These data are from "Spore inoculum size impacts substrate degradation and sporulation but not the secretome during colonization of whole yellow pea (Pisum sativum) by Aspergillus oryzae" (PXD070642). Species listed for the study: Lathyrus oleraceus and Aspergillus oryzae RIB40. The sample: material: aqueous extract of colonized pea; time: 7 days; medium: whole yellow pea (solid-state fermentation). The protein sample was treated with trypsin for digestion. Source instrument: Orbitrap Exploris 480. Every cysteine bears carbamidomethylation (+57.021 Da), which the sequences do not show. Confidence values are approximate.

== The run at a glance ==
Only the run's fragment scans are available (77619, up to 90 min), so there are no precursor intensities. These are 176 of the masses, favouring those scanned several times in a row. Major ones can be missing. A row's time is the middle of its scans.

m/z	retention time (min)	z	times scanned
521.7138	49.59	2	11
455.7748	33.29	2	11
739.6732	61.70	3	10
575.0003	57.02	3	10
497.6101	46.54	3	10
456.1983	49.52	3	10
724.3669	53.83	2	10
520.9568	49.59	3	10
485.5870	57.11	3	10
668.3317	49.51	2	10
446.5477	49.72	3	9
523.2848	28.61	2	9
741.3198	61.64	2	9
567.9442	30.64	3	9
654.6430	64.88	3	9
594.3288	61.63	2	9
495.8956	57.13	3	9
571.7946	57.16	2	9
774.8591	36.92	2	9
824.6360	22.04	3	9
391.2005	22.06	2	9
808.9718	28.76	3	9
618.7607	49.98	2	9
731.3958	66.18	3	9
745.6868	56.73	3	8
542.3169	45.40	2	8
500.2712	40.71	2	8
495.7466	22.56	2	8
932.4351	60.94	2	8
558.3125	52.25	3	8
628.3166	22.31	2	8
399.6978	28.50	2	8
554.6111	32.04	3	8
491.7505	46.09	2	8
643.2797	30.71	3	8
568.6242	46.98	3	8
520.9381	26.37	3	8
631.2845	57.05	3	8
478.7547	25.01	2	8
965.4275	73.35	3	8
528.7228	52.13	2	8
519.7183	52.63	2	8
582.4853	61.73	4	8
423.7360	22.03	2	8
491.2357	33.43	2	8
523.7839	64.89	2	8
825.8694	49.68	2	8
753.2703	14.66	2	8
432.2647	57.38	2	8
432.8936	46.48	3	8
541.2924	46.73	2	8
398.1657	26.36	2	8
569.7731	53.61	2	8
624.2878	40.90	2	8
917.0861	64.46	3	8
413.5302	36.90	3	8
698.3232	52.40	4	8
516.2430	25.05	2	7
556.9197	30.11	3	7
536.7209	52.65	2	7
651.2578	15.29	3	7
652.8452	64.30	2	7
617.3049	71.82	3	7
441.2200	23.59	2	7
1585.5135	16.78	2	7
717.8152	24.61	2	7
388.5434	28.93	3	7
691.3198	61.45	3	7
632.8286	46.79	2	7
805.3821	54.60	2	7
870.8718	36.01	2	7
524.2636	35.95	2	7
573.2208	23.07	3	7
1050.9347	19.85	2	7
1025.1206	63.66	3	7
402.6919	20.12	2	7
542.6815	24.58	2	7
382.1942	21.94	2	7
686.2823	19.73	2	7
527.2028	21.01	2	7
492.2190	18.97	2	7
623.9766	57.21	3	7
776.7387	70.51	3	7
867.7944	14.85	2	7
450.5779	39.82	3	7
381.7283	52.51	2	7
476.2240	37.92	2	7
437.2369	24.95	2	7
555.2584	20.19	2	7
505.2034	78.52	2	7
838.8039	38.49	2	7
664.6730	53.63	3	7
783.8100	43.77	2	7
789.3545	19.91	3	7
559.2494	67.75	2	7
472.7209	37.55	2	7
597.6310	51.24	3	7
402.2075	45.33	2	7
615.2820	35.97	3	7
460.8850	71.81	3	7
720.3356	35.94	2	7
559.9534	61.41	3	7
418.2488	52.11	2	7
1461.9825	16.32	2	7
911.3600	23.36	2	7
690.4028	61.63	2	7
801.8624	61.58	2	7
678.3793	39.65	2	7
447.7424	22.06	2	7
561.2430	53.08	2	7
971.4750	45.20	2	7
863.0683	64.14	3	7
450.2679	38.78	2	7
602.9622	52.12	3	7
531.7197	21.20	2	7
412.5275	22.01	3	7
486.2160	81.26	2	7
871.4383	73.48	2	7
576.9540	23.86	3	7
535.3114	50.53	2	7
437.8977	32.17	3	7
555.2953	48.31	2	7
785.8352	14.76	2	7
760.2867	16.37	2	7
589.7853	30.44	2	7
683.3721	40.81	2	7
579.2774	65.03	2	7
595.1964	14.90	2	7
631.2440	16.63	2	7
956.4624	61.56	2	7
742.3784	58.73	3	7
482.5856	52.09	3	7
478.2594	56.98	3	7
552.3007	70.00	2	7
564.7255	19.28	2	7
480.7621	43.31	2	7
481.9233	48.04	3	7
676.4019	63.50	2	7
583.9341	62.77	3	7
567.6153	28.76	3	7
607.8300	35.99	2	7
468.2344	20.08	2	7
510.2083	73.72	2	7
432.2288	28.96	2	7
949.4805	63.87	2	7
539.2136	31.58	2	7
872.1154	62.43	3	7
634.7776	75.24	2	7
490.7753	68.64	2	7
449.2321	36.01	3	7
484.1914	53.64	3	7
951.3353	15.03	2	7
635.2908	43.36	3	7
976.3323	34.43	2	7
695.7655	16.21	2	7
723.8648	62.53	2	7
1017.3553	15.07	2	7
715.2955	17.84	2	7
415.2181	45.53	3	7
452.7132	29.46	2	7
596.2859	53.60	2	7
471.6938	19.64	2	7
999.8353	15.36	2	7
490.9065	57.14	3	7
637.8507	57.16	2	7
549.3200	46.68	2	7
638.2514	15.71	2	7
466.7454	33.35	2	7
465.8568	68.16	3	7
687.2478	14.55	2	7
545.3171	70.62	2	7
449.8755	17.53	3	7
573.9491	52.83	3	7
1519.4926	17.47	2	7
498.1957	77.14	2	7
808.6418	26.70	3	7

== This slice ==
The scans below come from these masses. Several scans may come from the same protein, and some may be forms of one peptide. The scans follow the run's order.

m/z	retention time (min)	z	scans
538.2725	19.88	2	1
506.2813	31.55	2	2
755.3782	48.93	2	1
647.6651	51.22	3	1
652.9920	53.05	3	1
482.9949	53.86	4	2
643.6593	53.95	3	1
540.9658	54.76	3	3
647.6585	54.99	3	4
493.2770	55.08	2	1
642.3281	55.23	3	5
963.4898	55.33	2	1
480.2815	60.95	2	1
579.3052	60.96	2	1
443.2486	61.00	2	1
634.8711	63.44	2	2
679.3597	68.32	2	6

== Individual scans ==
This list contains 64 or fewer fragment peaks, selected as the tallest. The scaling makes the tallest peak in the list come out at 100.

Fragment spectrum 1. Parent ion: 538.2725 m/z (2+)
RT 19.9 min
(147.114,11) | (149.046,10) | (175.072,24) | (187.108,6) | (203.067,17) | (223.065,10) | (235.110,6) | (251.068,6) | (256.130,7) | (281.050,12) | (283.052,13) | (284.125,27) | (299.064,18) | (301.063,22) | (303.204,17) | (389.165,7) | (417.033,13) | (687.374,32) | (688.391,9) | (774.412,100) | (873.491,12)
Candidate: DSVSGNNVGVK [99%]
Annotated peaks:
| m/z | ion |
|---|---|
| 147.11 | y1 |
| 175.07 | a2 |
| 187.11 | SV internal |
| 203.07 | b2 |
| 284.13 | b3-18 |
| 303.20 | y3 |
| 389.17 | b4 |
| 687.37 | y7 |
| 774.41 | y8 |
| 873.49 | y9 |

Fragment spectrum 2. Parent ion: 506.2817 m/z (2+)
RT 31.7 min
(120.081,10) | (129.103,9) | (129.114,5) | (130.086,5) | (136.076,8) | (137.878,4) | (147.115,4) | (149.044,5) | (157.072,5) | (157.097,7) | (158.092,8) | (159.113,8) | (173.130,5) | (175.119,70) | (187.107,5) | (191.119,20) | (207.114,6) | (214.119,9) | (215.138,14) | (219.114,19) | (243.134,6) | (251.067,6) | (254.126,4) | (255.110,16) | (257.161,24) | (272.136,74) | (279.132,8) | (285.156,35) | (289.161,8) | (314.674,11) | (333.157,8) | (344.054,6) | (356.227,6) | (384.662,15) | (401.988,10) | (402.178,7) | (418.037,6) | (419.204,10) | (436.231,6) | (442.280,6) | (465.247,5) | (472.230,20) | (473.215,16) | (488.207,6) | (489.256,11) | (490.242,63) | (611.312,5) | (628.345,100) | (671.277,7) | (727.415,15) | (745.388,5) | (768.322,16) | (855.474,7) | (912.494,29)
Candidate: VGGAVPENLR [99%]
Annotated peaks:
| m/z | ion |
|---|---|
| 129.10 | a2 |
| 129.11 | Imm-R |
| 157.10 | b2 |
| 158.09 | y1-17 |
| 175.12 | y1 |
| 214.12 | b3 |
| 257.16 | a4 |
| 285.16 | b4 |
| 314.67 | y5(2+) |
| 611.31 | y5-17 |
| 628.35 | y5 |
| 727.42 | y6 |
| 855.47 | y8 |
| 912.49 | y9 |

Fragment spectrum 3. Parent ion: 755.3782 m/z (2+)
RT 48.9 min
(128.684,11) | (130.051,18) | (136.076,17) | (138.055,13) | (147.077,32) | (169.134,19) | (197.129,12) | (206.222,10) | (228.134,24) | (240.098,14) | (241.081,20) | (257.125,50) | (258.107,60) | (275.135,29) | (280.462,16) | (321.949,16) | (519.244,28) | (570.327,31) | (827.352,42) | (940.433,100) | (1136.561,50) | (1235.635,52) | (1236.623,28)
Candidate: GSCSAGHGILPVVQQ [90%]
Annotated peaks:
| m/z | ion |
|---|---|
| 130.05 | y1-17 |
| 147.08 | y1 |
| 169.13 | PV-28 internal |
| 197.13 | PV internal |
| 228.13 | VQ internal |
| 257.13 | y2-18 |
| 258.11 | y2-17 |
| 275.14 | y2 |
| 519.24 | b11(2+) |
| 570.33 | y5 |
| 827.35 | b9 |
| 940.43 | b10 |
| 1136.56 | b12 |
| 1235.64 | b13 |

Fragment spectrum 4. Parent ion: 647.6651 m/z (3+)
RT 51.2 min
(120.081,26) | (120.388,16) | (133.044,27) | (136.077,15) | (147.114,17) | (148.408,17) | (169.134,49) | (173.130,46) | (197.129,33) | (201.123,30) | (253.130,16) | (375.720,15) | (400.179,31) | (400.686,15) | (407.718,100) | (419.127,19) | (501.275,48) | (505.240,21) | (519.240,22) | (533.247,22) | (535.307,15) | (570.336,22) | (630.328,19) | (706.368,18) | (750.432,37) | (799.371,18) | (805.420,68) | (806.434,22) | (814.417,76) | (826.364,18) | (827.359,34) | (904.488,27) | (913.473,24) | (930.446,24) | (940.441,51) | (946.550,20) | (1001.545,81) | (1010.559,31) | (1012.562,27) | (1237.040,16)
Candidate: GSCSAGHGILPVVQQTW(+15.99)K [35%]
Annotated peaks:
| m/z | ion |
|---|---|
| 133.04 | Imm-C(cam) |
| 147.11 | y1 |
| 501.28 | y8(2+) |
| 519.24 | b11(2+) |
| 805.42 | y6 |
| 827.36 | b9 |
| 904.49 | y7 |
| 940.44 | b10 |
| 1001.55 | y8 |

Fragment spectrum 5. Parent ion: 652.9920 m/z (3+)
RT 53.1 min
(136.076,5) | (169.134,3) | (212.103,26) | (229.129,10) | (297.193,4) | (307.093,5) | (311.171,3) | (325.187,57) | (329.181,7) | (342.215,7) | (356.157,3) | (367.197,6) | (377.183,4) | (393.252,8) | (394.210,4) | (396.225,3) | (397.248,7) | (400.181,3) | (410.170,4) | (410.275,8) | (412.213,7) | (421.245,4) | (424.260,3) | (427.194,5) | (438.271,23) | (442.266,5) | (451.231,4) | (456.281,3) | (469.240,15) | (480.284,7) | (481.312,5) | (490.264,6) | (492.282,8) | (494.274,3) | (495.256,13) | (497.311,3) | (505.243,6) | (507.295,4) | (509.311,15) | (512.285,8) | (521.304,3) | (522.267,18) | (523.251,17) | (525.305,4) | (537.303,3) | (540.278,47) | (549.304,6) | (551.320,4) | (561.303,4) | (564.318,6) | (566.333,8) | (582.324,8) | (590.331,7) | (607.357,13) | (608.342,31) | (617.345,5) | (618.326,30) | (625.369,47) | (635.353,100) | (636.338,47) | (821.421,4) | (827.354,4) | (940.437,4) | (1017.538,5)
Candidate: none found

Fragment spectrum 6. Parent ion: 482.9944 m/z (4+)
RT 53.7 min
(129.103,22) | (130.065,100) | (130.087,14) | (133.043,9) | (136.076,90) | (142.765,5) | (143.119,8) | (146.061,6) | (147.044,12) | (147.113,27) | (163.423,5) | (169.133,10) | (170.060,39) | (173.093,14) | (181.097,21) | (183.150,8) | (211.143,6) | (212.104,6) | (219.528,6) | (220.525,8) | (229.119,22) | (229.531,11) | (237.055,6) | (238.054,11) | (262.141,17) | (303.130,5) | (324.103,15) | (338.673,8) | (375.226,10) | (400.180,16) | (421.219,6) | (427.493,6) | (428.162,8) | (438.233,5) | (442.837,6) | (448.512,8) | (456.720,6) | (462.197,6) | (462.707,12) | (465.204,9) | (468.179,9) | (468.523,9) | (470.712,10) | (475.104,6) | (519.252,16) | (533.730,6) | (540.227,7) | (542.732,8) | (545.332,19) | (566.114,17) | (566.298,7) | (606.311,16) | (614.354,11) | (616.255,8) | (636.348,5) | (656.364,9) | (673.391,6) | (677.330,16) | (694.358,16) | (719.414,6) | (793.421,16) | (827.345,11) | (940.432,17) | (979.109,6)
Candidate: GSCSAGHGILPVVQQTW(+3.99)K [40%]
Annotated peaks:
| m/z | ion |
|---|---|
| 129.10 | y1-18 |
| 130.09 | y1-17 |
| 133.04 | Imm-C(cam) |
| 147.11 | y1 |
| 338.67 | y5-18(2+) |
| 438.23 | y3 |
| 470.71 | b10(2+) |
| 519.25 | b11(2+) |
| 566.30 | y4 |
| 677.33 | y5-17 |
| 694.36 | y5 |
| 793.42 | y6 |
| 827.35 | b9 |
| 940.43 | b10 |

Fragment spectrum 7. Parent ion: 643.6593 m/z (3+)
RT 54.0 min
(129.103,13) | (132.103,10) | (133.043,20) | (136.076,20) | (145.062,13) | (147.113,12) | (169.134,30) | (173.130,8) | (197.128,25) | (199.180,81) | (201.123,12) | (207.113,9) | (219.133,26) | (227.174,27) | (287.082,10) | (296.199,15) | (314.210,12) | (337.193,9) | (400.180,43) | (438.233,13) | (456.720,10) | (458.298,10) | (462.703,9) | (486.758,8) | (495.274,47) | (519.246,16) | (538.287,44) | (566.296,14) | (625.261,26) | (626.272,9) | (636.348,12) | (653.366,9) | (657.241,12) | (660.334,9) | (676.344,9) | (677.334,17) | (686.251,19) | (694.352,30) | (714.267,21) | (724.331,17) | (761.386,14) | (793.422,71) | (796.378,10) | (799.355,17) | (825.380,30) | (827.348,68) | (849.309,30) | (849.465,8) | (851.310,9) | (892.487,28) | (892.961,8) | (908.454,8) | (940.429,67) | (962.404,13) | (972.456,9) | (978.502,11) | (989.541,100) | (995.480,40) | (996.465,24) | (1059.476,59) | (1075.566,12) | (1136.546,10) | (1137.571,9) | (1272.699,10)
Against scan 3, this peptide measures about 419.21 Da heavier. Shared peaks include that scan's b9, b10, b11(2+) and b12. Moved by the same mass: scan 3's y1 to 566.30 (y4 here), y2 to 694.35 (y5 here), y5 to 989.54 (y8 here).
Candidate: GSCSAGHGILPVVQQTW(+3.99)K [90%]
Annotated peaks:
| m/z | ion |
|---|---|
| 129.10 | y1-18 |
| 133.04 | Imm-C(cam) |
| 145.06 | b2 |
| 147.11 | y1 |
| 169.13 | PV-28 internal |
| 197.13 | PV internal |
| 199.18 | IL-28 internal |
| 227.17 | IL internal |
| 287.08 | b3-18 |
| 296.20 | PVV internal |
| 438.23 | y3 |
| 486.76 | y8-17(2+) |
| 495.27 | y8(2+) |
| 519.25 | b11(2+) |
| 566.30 | y4 |
| 653.37 | PVVQQT internal |
| 657.24 | b7 |
| 676.34 | y5-18 |
| 677.33 | y5-17 |
| 694.35 | y5 |
| 714.27 | b8 |
| 793.42 | y6 |
| 799.36 | a9 |
| 827.35 | b9 |
| 892.49 | y7 |
| 892.96 | y16(2+) |
| 940.43 | b10 |
| 989.54 | y8 |
| 1136.55 | b12 |

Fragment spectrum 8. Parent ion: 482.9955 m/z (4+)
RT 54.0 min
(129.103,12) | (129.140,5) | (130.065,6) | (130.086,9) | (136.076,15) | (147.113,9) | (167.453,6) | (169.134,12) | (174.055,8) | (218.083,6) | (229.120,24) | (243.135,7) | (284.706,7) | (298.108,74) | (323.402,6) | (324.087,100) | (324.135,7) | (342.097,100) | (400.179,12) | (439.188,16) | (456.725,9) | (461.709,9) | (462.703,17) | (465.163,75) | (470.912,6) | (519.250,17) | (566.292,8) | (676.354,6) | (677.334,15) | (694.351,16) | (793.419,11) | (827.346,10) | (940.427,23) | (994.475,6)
Candidate: GSCSAGHGILPVVQQTW(+3.99)K [40%]
Annotated peaks:
| m/z | ion |
|---|---|
| 129.10 | y1-18 |
| 130.09 | y1-17 |
| 147.11 | y1 |
| 461.71 | b10-18(2+) |
| 519.25 | b11(2+) |
| 566.29 | y4 |
| 694.35 | y5 |
| 793.42 | y6 |
| 827.35 | b9 |
| 940.43 | b10 |

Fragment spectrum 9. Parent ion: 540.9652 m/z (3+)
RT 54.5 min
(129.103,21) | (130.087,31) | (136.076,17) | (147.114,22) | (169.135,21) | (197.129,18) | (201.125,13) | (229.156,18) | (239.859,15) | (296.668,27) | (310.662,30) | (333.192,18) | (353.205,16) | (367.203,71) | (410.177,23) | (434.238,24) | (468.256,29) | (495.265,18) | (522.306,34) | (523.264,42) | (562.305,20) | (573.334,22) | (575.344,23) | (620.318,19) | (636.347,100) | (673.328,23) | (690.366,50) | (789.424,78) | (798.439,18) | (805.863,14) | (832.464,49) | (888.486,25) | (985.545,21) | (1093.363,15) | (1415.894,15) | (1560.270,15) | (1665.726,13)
Candidate: SAGHGILPVVQQTWK [99%]
Annotated peaks:
| m/z | ion |
|---|---|
| 129.10 | y1-18 |
| 130.09 | y1-17 |
| 147.11 | y1 |
| 169.14 | PV-28 internal |
| 197.13 | PV internal |
| 333.19 | y2 |
| 367.20 | b8(2+) |
| 410.18 | b5 |
| 434.24 | y3 |
| 495.27 | a6 |
| 523.26 | b6 |
| 562.31 | y4 |
| 636.35 | b7 |
| 673.33 | y5-17 |
| 690.37 | y5 |
| 789.42 | y6 |
| 832.46 | b9 |
| 888.49 | y7 |
| 985.55 | y8 |

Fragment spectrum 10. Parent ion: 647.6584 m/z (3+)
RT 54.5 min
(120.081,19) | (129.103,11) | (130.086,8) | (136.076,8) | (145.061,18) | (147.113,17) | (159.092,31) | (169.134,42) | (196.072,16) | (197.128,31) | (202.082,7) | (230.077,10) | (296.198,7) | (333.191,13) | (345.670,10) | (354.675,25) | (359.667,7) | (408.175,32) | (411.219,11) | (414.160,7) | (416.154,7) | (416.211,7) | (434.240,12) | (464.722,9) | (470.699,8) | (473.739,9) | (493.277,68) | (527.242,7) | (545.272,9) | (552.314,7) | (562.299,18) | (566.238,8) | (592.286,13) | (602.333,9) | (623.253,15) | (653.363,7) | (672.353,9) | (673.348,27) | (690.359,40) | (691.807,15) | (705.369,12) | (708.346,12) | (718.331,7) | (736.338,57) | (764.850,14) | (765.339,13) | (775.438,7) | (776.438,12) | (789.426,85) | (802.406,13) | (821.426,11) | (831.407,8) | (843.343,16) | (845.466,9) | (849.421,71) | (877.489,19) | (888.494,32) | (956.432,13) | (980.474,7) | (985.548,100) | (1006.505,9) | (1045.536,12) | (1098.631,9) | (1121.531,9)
Against scan 9, this peptide measures about 320.08 Da heavier. Shared peaks include that scan's y1, y2, y3, y4, y5, y6, y7 and y8. Shifted by that mass, divided by the ion's charge: that scan's b6 to 843.34 (b9 here), b7 to 956.43 (b10 here), b8(2+) to 527.24 (b11(2+) here).
Candidate: GSCSAGH(+15.99)GILPVVQQTWK [70%]
Annotated peaks:
| m/z | ion |
|---|---|
| 129.10 | y1-18 |
| 130.09 | y1-17 |
| 145.06 | b2 |
| 147.11 | y1 |
| 159.09 | Imm-W |
| 169.13 | PV-28 internal |
| 197.13 | PV internal |
| 296.20 | PVV internal |
| 333.19 | y2 |
| 434.24 | y3 |
| 493.28 | y8(2+) |
| 527.24 | b11(2+) |
| 545.27 | y4-17 |
| 552.31 | PVVQQ internal |
| 562.30 | y4 |
| 653.36 | PVVQQT internal |
| 672.35 | y5-18 |
| 690.36 | y5 |
| 789.43 | y6 |
| 843.34 | b9 |
| 888.49 | y7 |
| 956.43 | b10 |
| 985.55 | y8 |
| 1098.63 | y9 |

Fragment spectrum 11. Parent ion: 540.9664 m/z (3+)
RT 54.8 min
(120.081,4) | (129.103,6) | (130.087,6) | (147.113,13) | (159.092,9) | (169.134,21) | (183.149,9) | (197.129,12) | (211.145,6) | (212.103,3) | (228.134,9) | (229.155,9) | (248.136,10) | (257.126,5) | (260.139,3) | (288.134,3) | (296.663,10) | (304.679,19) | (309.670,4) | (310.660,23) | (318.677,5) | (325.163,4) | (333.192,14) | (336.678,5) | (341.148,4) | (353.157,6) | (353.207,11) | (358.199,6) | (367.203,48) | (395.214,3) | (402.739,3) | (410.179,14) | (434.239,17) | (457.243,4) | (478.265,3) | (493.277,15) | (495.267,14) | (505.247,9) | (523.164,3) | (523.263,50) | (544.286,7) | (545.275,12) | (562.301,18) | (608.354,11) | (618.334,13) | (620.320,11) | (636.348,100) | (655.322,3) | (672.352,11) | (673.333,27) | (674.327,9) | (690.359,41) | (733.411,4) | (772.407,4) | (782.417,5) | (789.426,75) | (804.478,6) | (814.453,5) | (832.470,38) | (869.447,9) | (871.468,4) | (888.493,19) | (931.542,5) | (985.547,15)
The same precursor as scan 9 and at about the same time. The peaks in common include scan 9's y1, y2, y3, y4, y5, y6, y7 and y8.
Candidate: SAGHGILPVVQQTWK [99%]
Annotated peaks:
| m/z | ion |
|---|---|
| 129.10 | y1-18 |
| 130.09 | y1-17 |
| 147.11 | y1 |
| 159.09 | Imm-W |
| 169.13 | PV-28 internal |
| 183.15 | LP-28 internal |
| 197.13 | PV internal |
| 211.15 | LP internal |
| 228.13 | VQ internal |
| 257.13 | QQ internal |
| 260.14 | TW-28 internal |
| 288.13 | TW internal |
| 309.67 | b7-18(2+) |
| 318.68 | b7(2+) |
| 325.16 | a4 |
| 333.19 | y2 |
| 336.68 | y5-18(2+) |
| 353.16 | b4 |
| 358.20 | b8-18(2+) |
| 367.20 | b8(2+) |
| 395.21 | y6(2+) |
| 410.18 | b5 |
| 434.24 | y3 |
| 457.24 | VQQT internal |
| 493.28 | y8(2+) |
| 495.27 | a6 |
| 505.25 | b6-18 |
| 523.26 | b6 |
| 544.29 | y4-18 |
| 545.28 | y4-17 |
| 562.30 | y4 |
| 608.35 | a7 |
| 618.33 | b7-18 |
| 636.35 | b7 |
| 672.35 | y5-18 |
| 673.33 | y5-17 |
| 690.36 | y5 |
| 772.41 | y6-17 |
| 789.43 | y6 |
| 804.48 | a9 |
| 814.45 | b9-18 |
| 832.47 | b9 |
| 871.47 | y7-17 |
| 888.49 | y7 |
| 931.54 | b10 |
| 985.55 | y8 |

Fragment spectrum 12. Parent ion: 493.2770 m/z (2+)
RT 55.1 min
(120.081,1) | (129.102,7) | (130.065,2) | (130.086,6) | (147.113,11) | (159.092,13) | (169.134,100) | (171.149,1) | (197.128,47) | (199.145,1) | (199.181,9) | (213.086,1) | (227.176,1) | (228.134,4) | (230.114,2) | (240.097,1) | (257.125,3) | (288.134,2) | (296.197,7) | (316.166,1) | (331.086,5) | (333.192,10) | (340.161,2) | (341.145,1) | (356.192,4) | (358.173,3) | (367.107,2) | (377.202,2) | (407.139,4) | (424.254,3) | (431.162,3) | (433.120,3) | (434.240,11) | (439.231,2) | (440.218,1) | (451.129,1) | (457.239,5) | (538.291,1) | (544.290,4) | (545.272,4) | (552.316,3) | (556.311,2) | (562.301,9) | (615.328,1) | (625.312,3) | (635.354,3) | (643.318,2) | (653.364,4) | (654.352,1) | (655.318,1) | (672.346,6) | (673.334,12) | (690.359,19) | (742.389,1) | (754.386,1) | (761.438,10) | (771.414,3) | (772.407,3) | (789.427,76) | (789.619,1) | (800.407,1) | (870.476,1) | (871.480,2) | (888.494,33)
Compared with scan 9, the neutral mass is about 635.33 Da lighter. The peaks in common include scan 9's y1, y2, y3, y4, y5, y6 and y7. Shifted by that mass: scan 9's b9 to 197.13 (b2 here).
Candidate: PVVQQTWK [99%]
Annotated peaks:
| m/z | ion |
|---|---|
| 129.10 | y1-18 |
| 130.09 | y1-17 |
| 147.11 | y1 |
| 159.09 | Imm-W |
| 169.13 | a2 |
| 171.15 | VV-28 internal |
| 197.13 | b2 |
| 199.15 | VV internal |
| 228.13 | VQ internal |
| 230.11 | QT internal |
| 257.13 | QQ internal |
| 288.13 | TW internal |
| 296.20 | b3 |
| 316.17 | y2-17 |
| 333.19 | y2 |
| 340.16 | QQT-18 internal |
| 356.19 | VQQ internal |
| 358.17 | QQT internal |
| 424.25 | b4 |
| 434.24 | y3 |
| 457.24 | VQQT internal |
| 544.29 | y4-18 |
| 545.27 | y4-17 |
| 552.32 | b5 |
| 562.30 | y4 |
| 635.35 | b6-18 |
| 653.36 | b6 |
| 672.35 | y5-18 |
| 673.33 | y5-17 |
| 690.36 | y5 |
| 771.41 | y6-18 |
| 772.41 | y6-17 |
| 789.43 | y6 |
| 870.48 | y7-18 |
| 888.49 | y7 |

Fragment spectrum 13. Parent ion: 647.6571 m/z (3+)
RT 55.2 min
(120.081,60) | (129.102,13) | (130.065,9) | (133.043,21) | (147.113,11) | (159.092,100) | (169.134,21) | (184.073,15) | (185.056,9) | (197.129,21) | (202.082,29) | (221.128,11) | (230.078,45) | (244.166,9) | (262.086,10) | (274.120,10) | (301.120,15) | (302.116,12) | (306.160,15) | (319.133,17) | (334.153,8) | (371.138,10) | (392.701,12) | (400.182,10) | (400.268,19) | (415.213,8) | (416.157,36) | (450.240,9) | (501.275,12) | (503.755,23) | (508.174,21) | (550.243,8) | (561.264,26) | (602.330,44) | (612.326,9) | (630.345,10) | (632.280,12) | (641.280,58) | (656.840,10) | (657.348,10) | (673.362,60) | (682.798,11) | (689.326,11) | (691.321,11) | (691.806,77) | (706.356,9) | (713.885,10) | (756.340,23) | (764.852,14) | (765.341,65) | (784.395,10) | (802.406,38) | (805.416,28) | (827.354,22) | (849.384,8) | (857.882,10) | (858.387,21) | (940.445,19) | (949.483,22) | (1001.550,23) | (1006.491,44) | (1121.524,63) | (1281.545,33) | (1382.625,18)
Candidate: GSCSAGHGILPVVQQTW(+15.99)K [40%]
Annotated peaks:
| m/z | ion |
|---|---|
| 129.10 | y1-18 |
| 133.04 | Imm-C(cam) |
| 147.11 | y1 |
| 159.09 | Imm-W |
| 450.24 | y3 |
| 501.28 | y8(2+) |
| 561.26 | y4-17 |
| 689.33 | y5-17 |
| 706.36 | y5 |
| 805.42 | y6 |
| 827.35 | b9 |
| 940.45 | b10 |
| 1001.55 | y8 |

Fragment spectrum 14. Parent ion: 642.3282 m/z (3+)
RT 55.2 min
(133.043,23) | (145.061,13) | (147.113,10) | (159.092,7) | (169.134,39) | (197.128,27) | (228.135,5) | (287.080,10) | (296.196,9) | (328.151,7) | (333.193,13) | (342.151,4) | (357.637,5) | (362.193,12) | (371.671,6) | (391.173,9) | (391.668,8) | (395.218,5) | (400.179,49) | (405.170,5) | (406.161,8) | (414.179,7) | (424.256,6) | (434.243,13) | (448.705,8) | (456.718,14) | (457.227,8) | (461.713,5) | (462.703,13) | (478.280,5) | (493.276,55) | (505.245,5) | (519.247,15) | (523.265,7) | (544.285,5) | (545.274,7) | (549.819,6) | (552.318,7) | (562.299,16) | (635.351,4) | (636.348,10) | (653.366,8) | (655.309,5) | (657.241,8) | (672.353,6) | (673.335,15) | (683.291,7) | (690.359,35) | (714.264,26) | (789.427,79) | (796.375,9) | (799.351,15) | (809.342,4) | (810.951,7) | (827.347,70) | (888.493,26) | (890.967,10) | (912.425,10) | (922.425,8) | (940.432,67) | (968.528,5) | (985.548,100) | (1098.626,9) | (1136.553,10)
Relative to scan 7, this peptide measures about 3.99 Da lighter. Recurring here: that scan's b2, b7, b8, b9, b10, b11(2+), b12 and y1. Moved by the same mass: that scan's y3 to 434.24, y4 to 562.30, y5 to 690.36, y6 to 789.43, y7 to 888.49.
Candidate: GSCSAGHGILPVVQQTWK [99%]
Annotated peaks:
| m/z | ion |
|---|---|
| 133.04 | Imm-C(cam) |
| 145.06 | b2 |
| 147.11 | y1 |
| 159.09 | Imm-W |
| 169.13 | PV-28 internal |
| 197.13 | PV internal |
| 228.14 | VQ internal |
| 287.08 | b3-18 |
| 296.20 | PVV internal |
| 333.19 | y2 |
| 357.64 | b8(2+) |
| 395.22 | y6(2+) |
| 405.17 | b9-18(2+) |
| 414.18 | b9(2+) |
| 424.26 | PVVQ internal |
| 434.24 | y3 |
| 461.71 | b10-18(2+) |
| 493.28 | y8(2+) |
| 519.25 | b11(2+) |
| 544.29 | y4-18 |
| 545.27 | y4-17 |
| 549.82 | y9(2+) |
| 552.32 | PVVQQ internal |
| 562.30 | y4 |
| 653.37 | PVVQQT internal |
| 657.24 | b7 |
| 672.35 | y5-18 |
| 673.34 | y5-17 |
| 690.36 | y5 |
| 714.26 | b8 |
| 789.43 | y6 |
| 799.35 | a9 |
| 809.34 | b9-18 |
| 810.95 | y15(2+) |
| 827.35 | b9 |
| 888.49 | y7 |
| 890.97 | y16(2+) |
| 922.43 | b10-18 |
| 940.43 | b10 |
| 968.53 | y8-17 |
| 985.55 | y8 |
| 1098.63 | y9 |
| 1136.55 | b12 |

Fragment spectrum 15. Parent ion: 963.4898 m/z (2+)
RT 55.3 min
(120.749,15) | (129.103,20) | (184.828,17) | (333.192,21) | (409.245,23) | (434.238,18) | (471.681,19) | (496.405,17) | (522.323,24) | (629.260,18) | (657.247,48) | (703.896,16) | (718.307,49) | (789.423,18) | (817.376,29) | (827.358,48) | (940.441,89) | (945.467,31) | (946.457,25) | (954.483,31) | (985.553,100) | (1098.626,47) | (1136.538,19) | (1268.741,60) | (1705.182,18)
Candidate: GSCSAGHGILPVVQQTWK via the M+1 peak [90%]
Annotated peaks:
| m/z | ion |
|---|---|
| 129.10 | y1-18 |
| 333.19 | y2 |
| 434.24 | y3 |
| 657.25 | b7 |
| 789.42 | y6 |
| 827.36 | b9 |
| 940.44 | b10 |
| 954.48 | parent-17(2+) |
| 985.55 | y8 |
| 1098.63 | y9 |
| 1136.54 | b12 |
| 1268.74 | y11 |

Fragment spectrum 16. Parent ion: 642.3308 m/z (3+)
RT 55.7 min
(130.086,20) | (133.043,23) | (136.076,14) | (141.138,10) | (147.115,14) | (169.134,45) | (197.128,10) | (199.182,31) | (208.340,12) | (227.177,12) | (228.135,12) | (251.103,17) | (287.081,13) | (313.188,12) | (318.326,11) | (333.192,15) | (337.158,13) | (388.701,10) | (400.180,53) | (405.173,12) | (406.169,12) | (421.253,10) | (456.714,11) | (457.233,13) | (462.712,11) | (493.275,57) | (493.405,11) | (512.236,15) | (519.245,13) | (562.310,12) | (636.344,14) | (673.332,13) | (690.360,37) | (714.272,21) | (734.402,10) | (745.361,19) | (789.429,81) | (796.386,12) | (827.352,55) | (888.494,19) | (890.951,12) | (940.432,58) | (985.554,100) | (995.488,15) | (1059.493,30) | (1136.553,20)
Same precursor as scan 14 and at about the same time. Recurring here: scan 14's y2, y4, y5, y6, y7, y8, y8(2+) and y16(2+).
Candidate: GSCSAGHGILPVVQQTWK [99%]
Annotated peaks:
| m/z | ion |
|---|---|
| 130.09 | y1-17 |
| 133.04 | Imm-C(cam) |
| 147.12 | y1 |
| 169.13 | PV-28 internal |
| 197.13 | PV internal |
| 199.18 | IL-28 internal |
| 227.18 | IL internal |
| 228.14 | VQ internal |
| 287.08 | b3-18 |
| 333.19 | y2 |
| 405.17 | b9-18(2+) |
| 493.28 | y8(2+) |
| 519.25 | b11(2+) |
| 562.31 | y4 |
| 673.33 | y5-17 |
| 690.36 | y5 |
| 714.27 | b8 |
| 789.43 | y6 |
| 827.35 | b9 |
| 888.49 | y7 |
| 890.95 | y16(2+) |
| 940.43 | b10 |
| 985.55 | y8 |
| 1136.55 | b12 |

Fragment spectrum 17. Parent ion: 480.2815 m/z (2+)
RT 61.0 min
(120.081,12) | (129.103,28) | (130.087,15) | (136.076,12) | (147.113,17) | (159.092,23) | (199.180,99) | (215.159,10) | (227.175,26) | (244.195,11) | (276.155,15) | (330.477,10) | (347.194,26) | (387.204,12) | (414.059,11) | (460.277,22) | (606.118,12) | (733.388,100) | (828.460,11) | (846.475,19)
Candidate: LLSWLAEK [99%]
Annotated peaks:
| m/z | ion |
|---|---|
| 129.10 | y1-18 |
| 130.09 | y1-17 |
| 147.11 | y1 |
| 159.09 | Imm-W |
| 199.18 | a2 |
| 227.18 | b2 |
| 276.16 | y2 |
| 347.19 | y3 |
| 387.20 | LSW internal |
| 460.28 | y4 |
| 733.39 | y6 |
| 828.46 | y7-18 |
| 846.48 | y7 |

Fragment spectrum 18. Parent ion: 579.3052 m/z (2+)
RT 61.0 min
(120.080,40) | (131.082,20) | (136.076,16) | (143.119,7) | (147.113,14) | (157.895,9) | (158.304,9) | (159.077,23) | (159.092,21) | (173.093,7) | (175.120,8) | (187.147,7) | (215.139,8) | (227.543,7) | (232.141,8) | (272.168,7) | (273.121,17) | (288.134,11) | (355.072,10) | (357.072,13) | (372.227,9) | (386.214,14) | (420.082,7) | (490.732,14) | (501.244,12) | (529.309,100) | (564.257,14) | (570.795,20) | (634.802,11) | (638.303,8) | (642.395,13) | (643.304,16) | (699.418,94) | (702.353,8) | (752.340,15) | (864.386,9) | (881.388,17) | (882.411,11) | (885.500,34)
Candidate: SANWGLPSLGR [99%]
Annotated peaks:
| m/z | ion |
|---|---|
| 131.08 | a2 |
| 159.08 | b2 |
| 159.09 | Imm-W |
| 175.12 | y1 |
| 232.14 | y2 |
| 273.12 | b3 |
| 529.31 | y5 |
| 570.80 | parent-17(2+) |
| 642.40 | y6 |
| 699.42 | y7 |
| 885.50 | y8 |

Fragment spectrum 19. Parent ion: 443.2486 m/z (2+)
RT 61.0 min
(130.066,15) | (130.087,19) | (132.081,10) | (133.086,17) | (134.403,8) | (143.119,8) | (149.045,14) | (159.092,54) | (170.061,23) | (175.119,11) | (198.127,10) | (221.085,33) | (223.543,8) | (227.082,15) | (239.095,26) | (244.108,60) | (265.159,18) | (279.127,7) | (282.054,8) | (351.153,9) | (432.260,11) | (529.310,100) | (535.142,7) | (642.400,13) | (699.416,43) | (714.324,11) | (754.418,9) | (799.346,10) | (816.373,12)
Against scan 18, the neutral mass is about 272.11 Da lighter. The peaks in common include that scan's y1, y5, y6 and y7.
Candidate: WGLPSLGR [99%]
Annotated peaks:
| m/z | ion |
|---|---|
| 159.09 | Imm-W |
| 175.12 | y1 |
| 244.11 | b2 |
| 265.16 | y5(2+) |
| 432.26 | y4 |
| 529.31 | y5 |
| 642.40 | y6 |
| 699.42 | y7 |

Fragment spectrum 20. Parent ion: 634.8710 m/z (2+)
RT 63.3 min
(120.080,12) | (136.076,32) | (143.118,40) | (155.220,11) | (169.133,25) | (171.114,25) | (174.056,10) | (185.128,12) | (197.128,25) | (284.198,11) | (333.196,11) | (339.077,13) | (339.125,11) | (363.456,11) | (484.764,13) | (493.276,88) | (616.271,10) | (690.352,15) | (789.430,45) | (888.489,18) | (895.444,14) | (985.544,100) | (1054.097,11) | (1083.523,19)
Compared with scan 12, this peptide measures about 283.19 Da heavier. Shared peaks include that scan's y2, y5, y6 and y7.
Candidate: GILPVVQQTWK [99%]
Annotated peaks:
| m/z | ion |
|---|---|
| 143.12 | a2 |
| 169.13 | PV-28 internal |
| 171.11 | b2 |
| 197.13 | PV internal |
| 284.20 | b3 |
| 333.20 | y2 |
| 484.76 | y8-17(2+) |
| 493.28 | y8(2+) |
| 690.35 | y5 |
| 789.43 | y6 |
| 888.49 | y7 |
| 985.54 | y8 |

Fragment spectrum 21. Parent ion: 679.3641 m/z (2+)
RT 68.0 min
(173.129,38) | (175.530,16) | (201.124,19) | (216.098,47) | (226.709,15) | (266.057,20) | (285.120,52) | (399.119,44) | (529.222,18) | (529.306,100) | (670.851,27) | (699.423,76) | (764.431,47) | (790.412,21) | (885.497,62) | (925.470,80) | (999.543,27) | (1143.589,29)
Against scan 18, this peptide measures about 200.12 Da heavier. Shared peaks include scan 18's y5, y7 and y8.
Candidate: SLSANWGLPSLGR [90%]
Annotated peaks:
| m/z | ion |
|---|---|
| 173.13 | a2 |
| 201.12 | b2 |
| 529.31 | y5 |
| 670.85 | parent-17(2+) |
| 699.42 | y7 |
| 885.50 | y8 |
| 999.54 | y9 |

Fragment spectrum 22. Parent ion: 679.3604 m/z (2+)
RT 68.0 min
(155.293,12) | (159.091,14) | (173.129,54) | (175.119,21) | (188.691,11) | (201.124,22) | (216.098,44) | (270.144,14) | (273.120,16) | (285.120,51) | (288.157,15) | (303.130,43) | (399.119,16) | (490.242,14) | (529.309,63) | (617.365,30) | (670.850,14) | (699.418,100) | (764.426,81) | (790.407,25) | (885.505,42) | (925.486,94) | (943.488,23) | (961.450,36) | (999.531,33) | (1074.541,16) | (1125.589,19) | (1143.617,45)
The same precursor as scan 21 and at about the same time. Shared peaks include scan 21's b2, y5, y7, y8 and y9.
Candidate: SLSANWGLPSLGR [99%]
Annotated peaks:
| m/z | ion |
|---|---|
| 159.09 | Imm-W |
| 173.13 | a2 |
| 175.12 | y1 |
| 201.12 | b2 |
| 270.14 | b3-18 |
| 273.12 | SAN internal |
| 288.16 | b3 |
| 529.31 | y5 |
| 670.85 | parent-17(2+) |
| 699.42 | y7 |
| 885.51 | y8 |
| 999.53 | y9 |

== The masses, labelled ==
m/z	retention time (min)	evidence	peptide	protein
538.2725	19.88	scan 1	DSVSGNNVGVK	Acid phosphatase (Q2U0U6)
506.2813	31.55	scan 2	VGGAVPENLR	Acid phosphatase (Q2U0U6)
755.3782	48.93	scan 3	GSCSAGHGILPVVQQ	Acid phosphatase (Q2U0U6)
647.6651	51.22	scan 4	GSCSAGHGILPVVQQTW(+15.99)K (only a guess)	Acid phosphatase (Q2U0U6), if the peptide is right
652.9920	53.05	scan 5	unknown	-
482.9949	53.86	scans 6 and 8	GSCSAGHGILPVVQQTW(+3.99)K (only a guess)	Acid phosphatase (Q2U0U6), if the peptide is right
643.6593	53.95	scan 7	GSCSAGHGILPVVQQTW(+3.99)K	Acid phosphatase (Q2U0U6)
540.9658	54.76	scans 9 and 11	SAGHGILPVVQQTWK	Acid phosphatase (Q2U0U6)
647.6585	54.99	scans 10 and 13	GSCSAGH(+15.99)GILPVVQQTWK (uncertain)	Acid phosphatase (Q2U0U6), if the peptide is right
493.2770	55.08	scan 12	PVVQQTWK	Acid phosphatase (Q2U0U6)
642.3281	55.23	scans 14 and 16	GSCSAGHGILPVVQQTWK	Acid phosphatase (Q2U0U6)
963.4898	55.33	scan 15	GSCSAGHGILPVVQQTWK via the M+1 peak	Acid phosphatase (Q2U0U6)
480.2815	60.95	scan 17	LLSWLAEK	Acid phosphatase (Q2U0U6)
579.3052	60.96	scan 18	SANWGLPSLGR	Acid phosphatase (Q2U0U6)
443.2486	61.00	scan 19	WGLPSLGR	Acid phosphatase (Q2U0U6)
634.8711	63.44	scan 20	GILPVVQQTWK	Acid phosphatase (Q2U0U6)
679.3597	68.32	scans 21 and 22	SLSANWGLPSLGR	Acid phosphatase (Q2U0U6)

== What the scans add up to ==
- Scans 1, 2, 3, 7, 9, 11, 12, 14, 15, 16, 17, 18, 19, 20, 21 and 22: 11 peptides of Acid phosphatase (AO090011000300, Q2U0U6). These scans cover residues 267-276, 292-304, 311-318, 360-377 and 392-402 of its 418 residues. Scans 4, 6, 8, 10 and 13 may belong here too.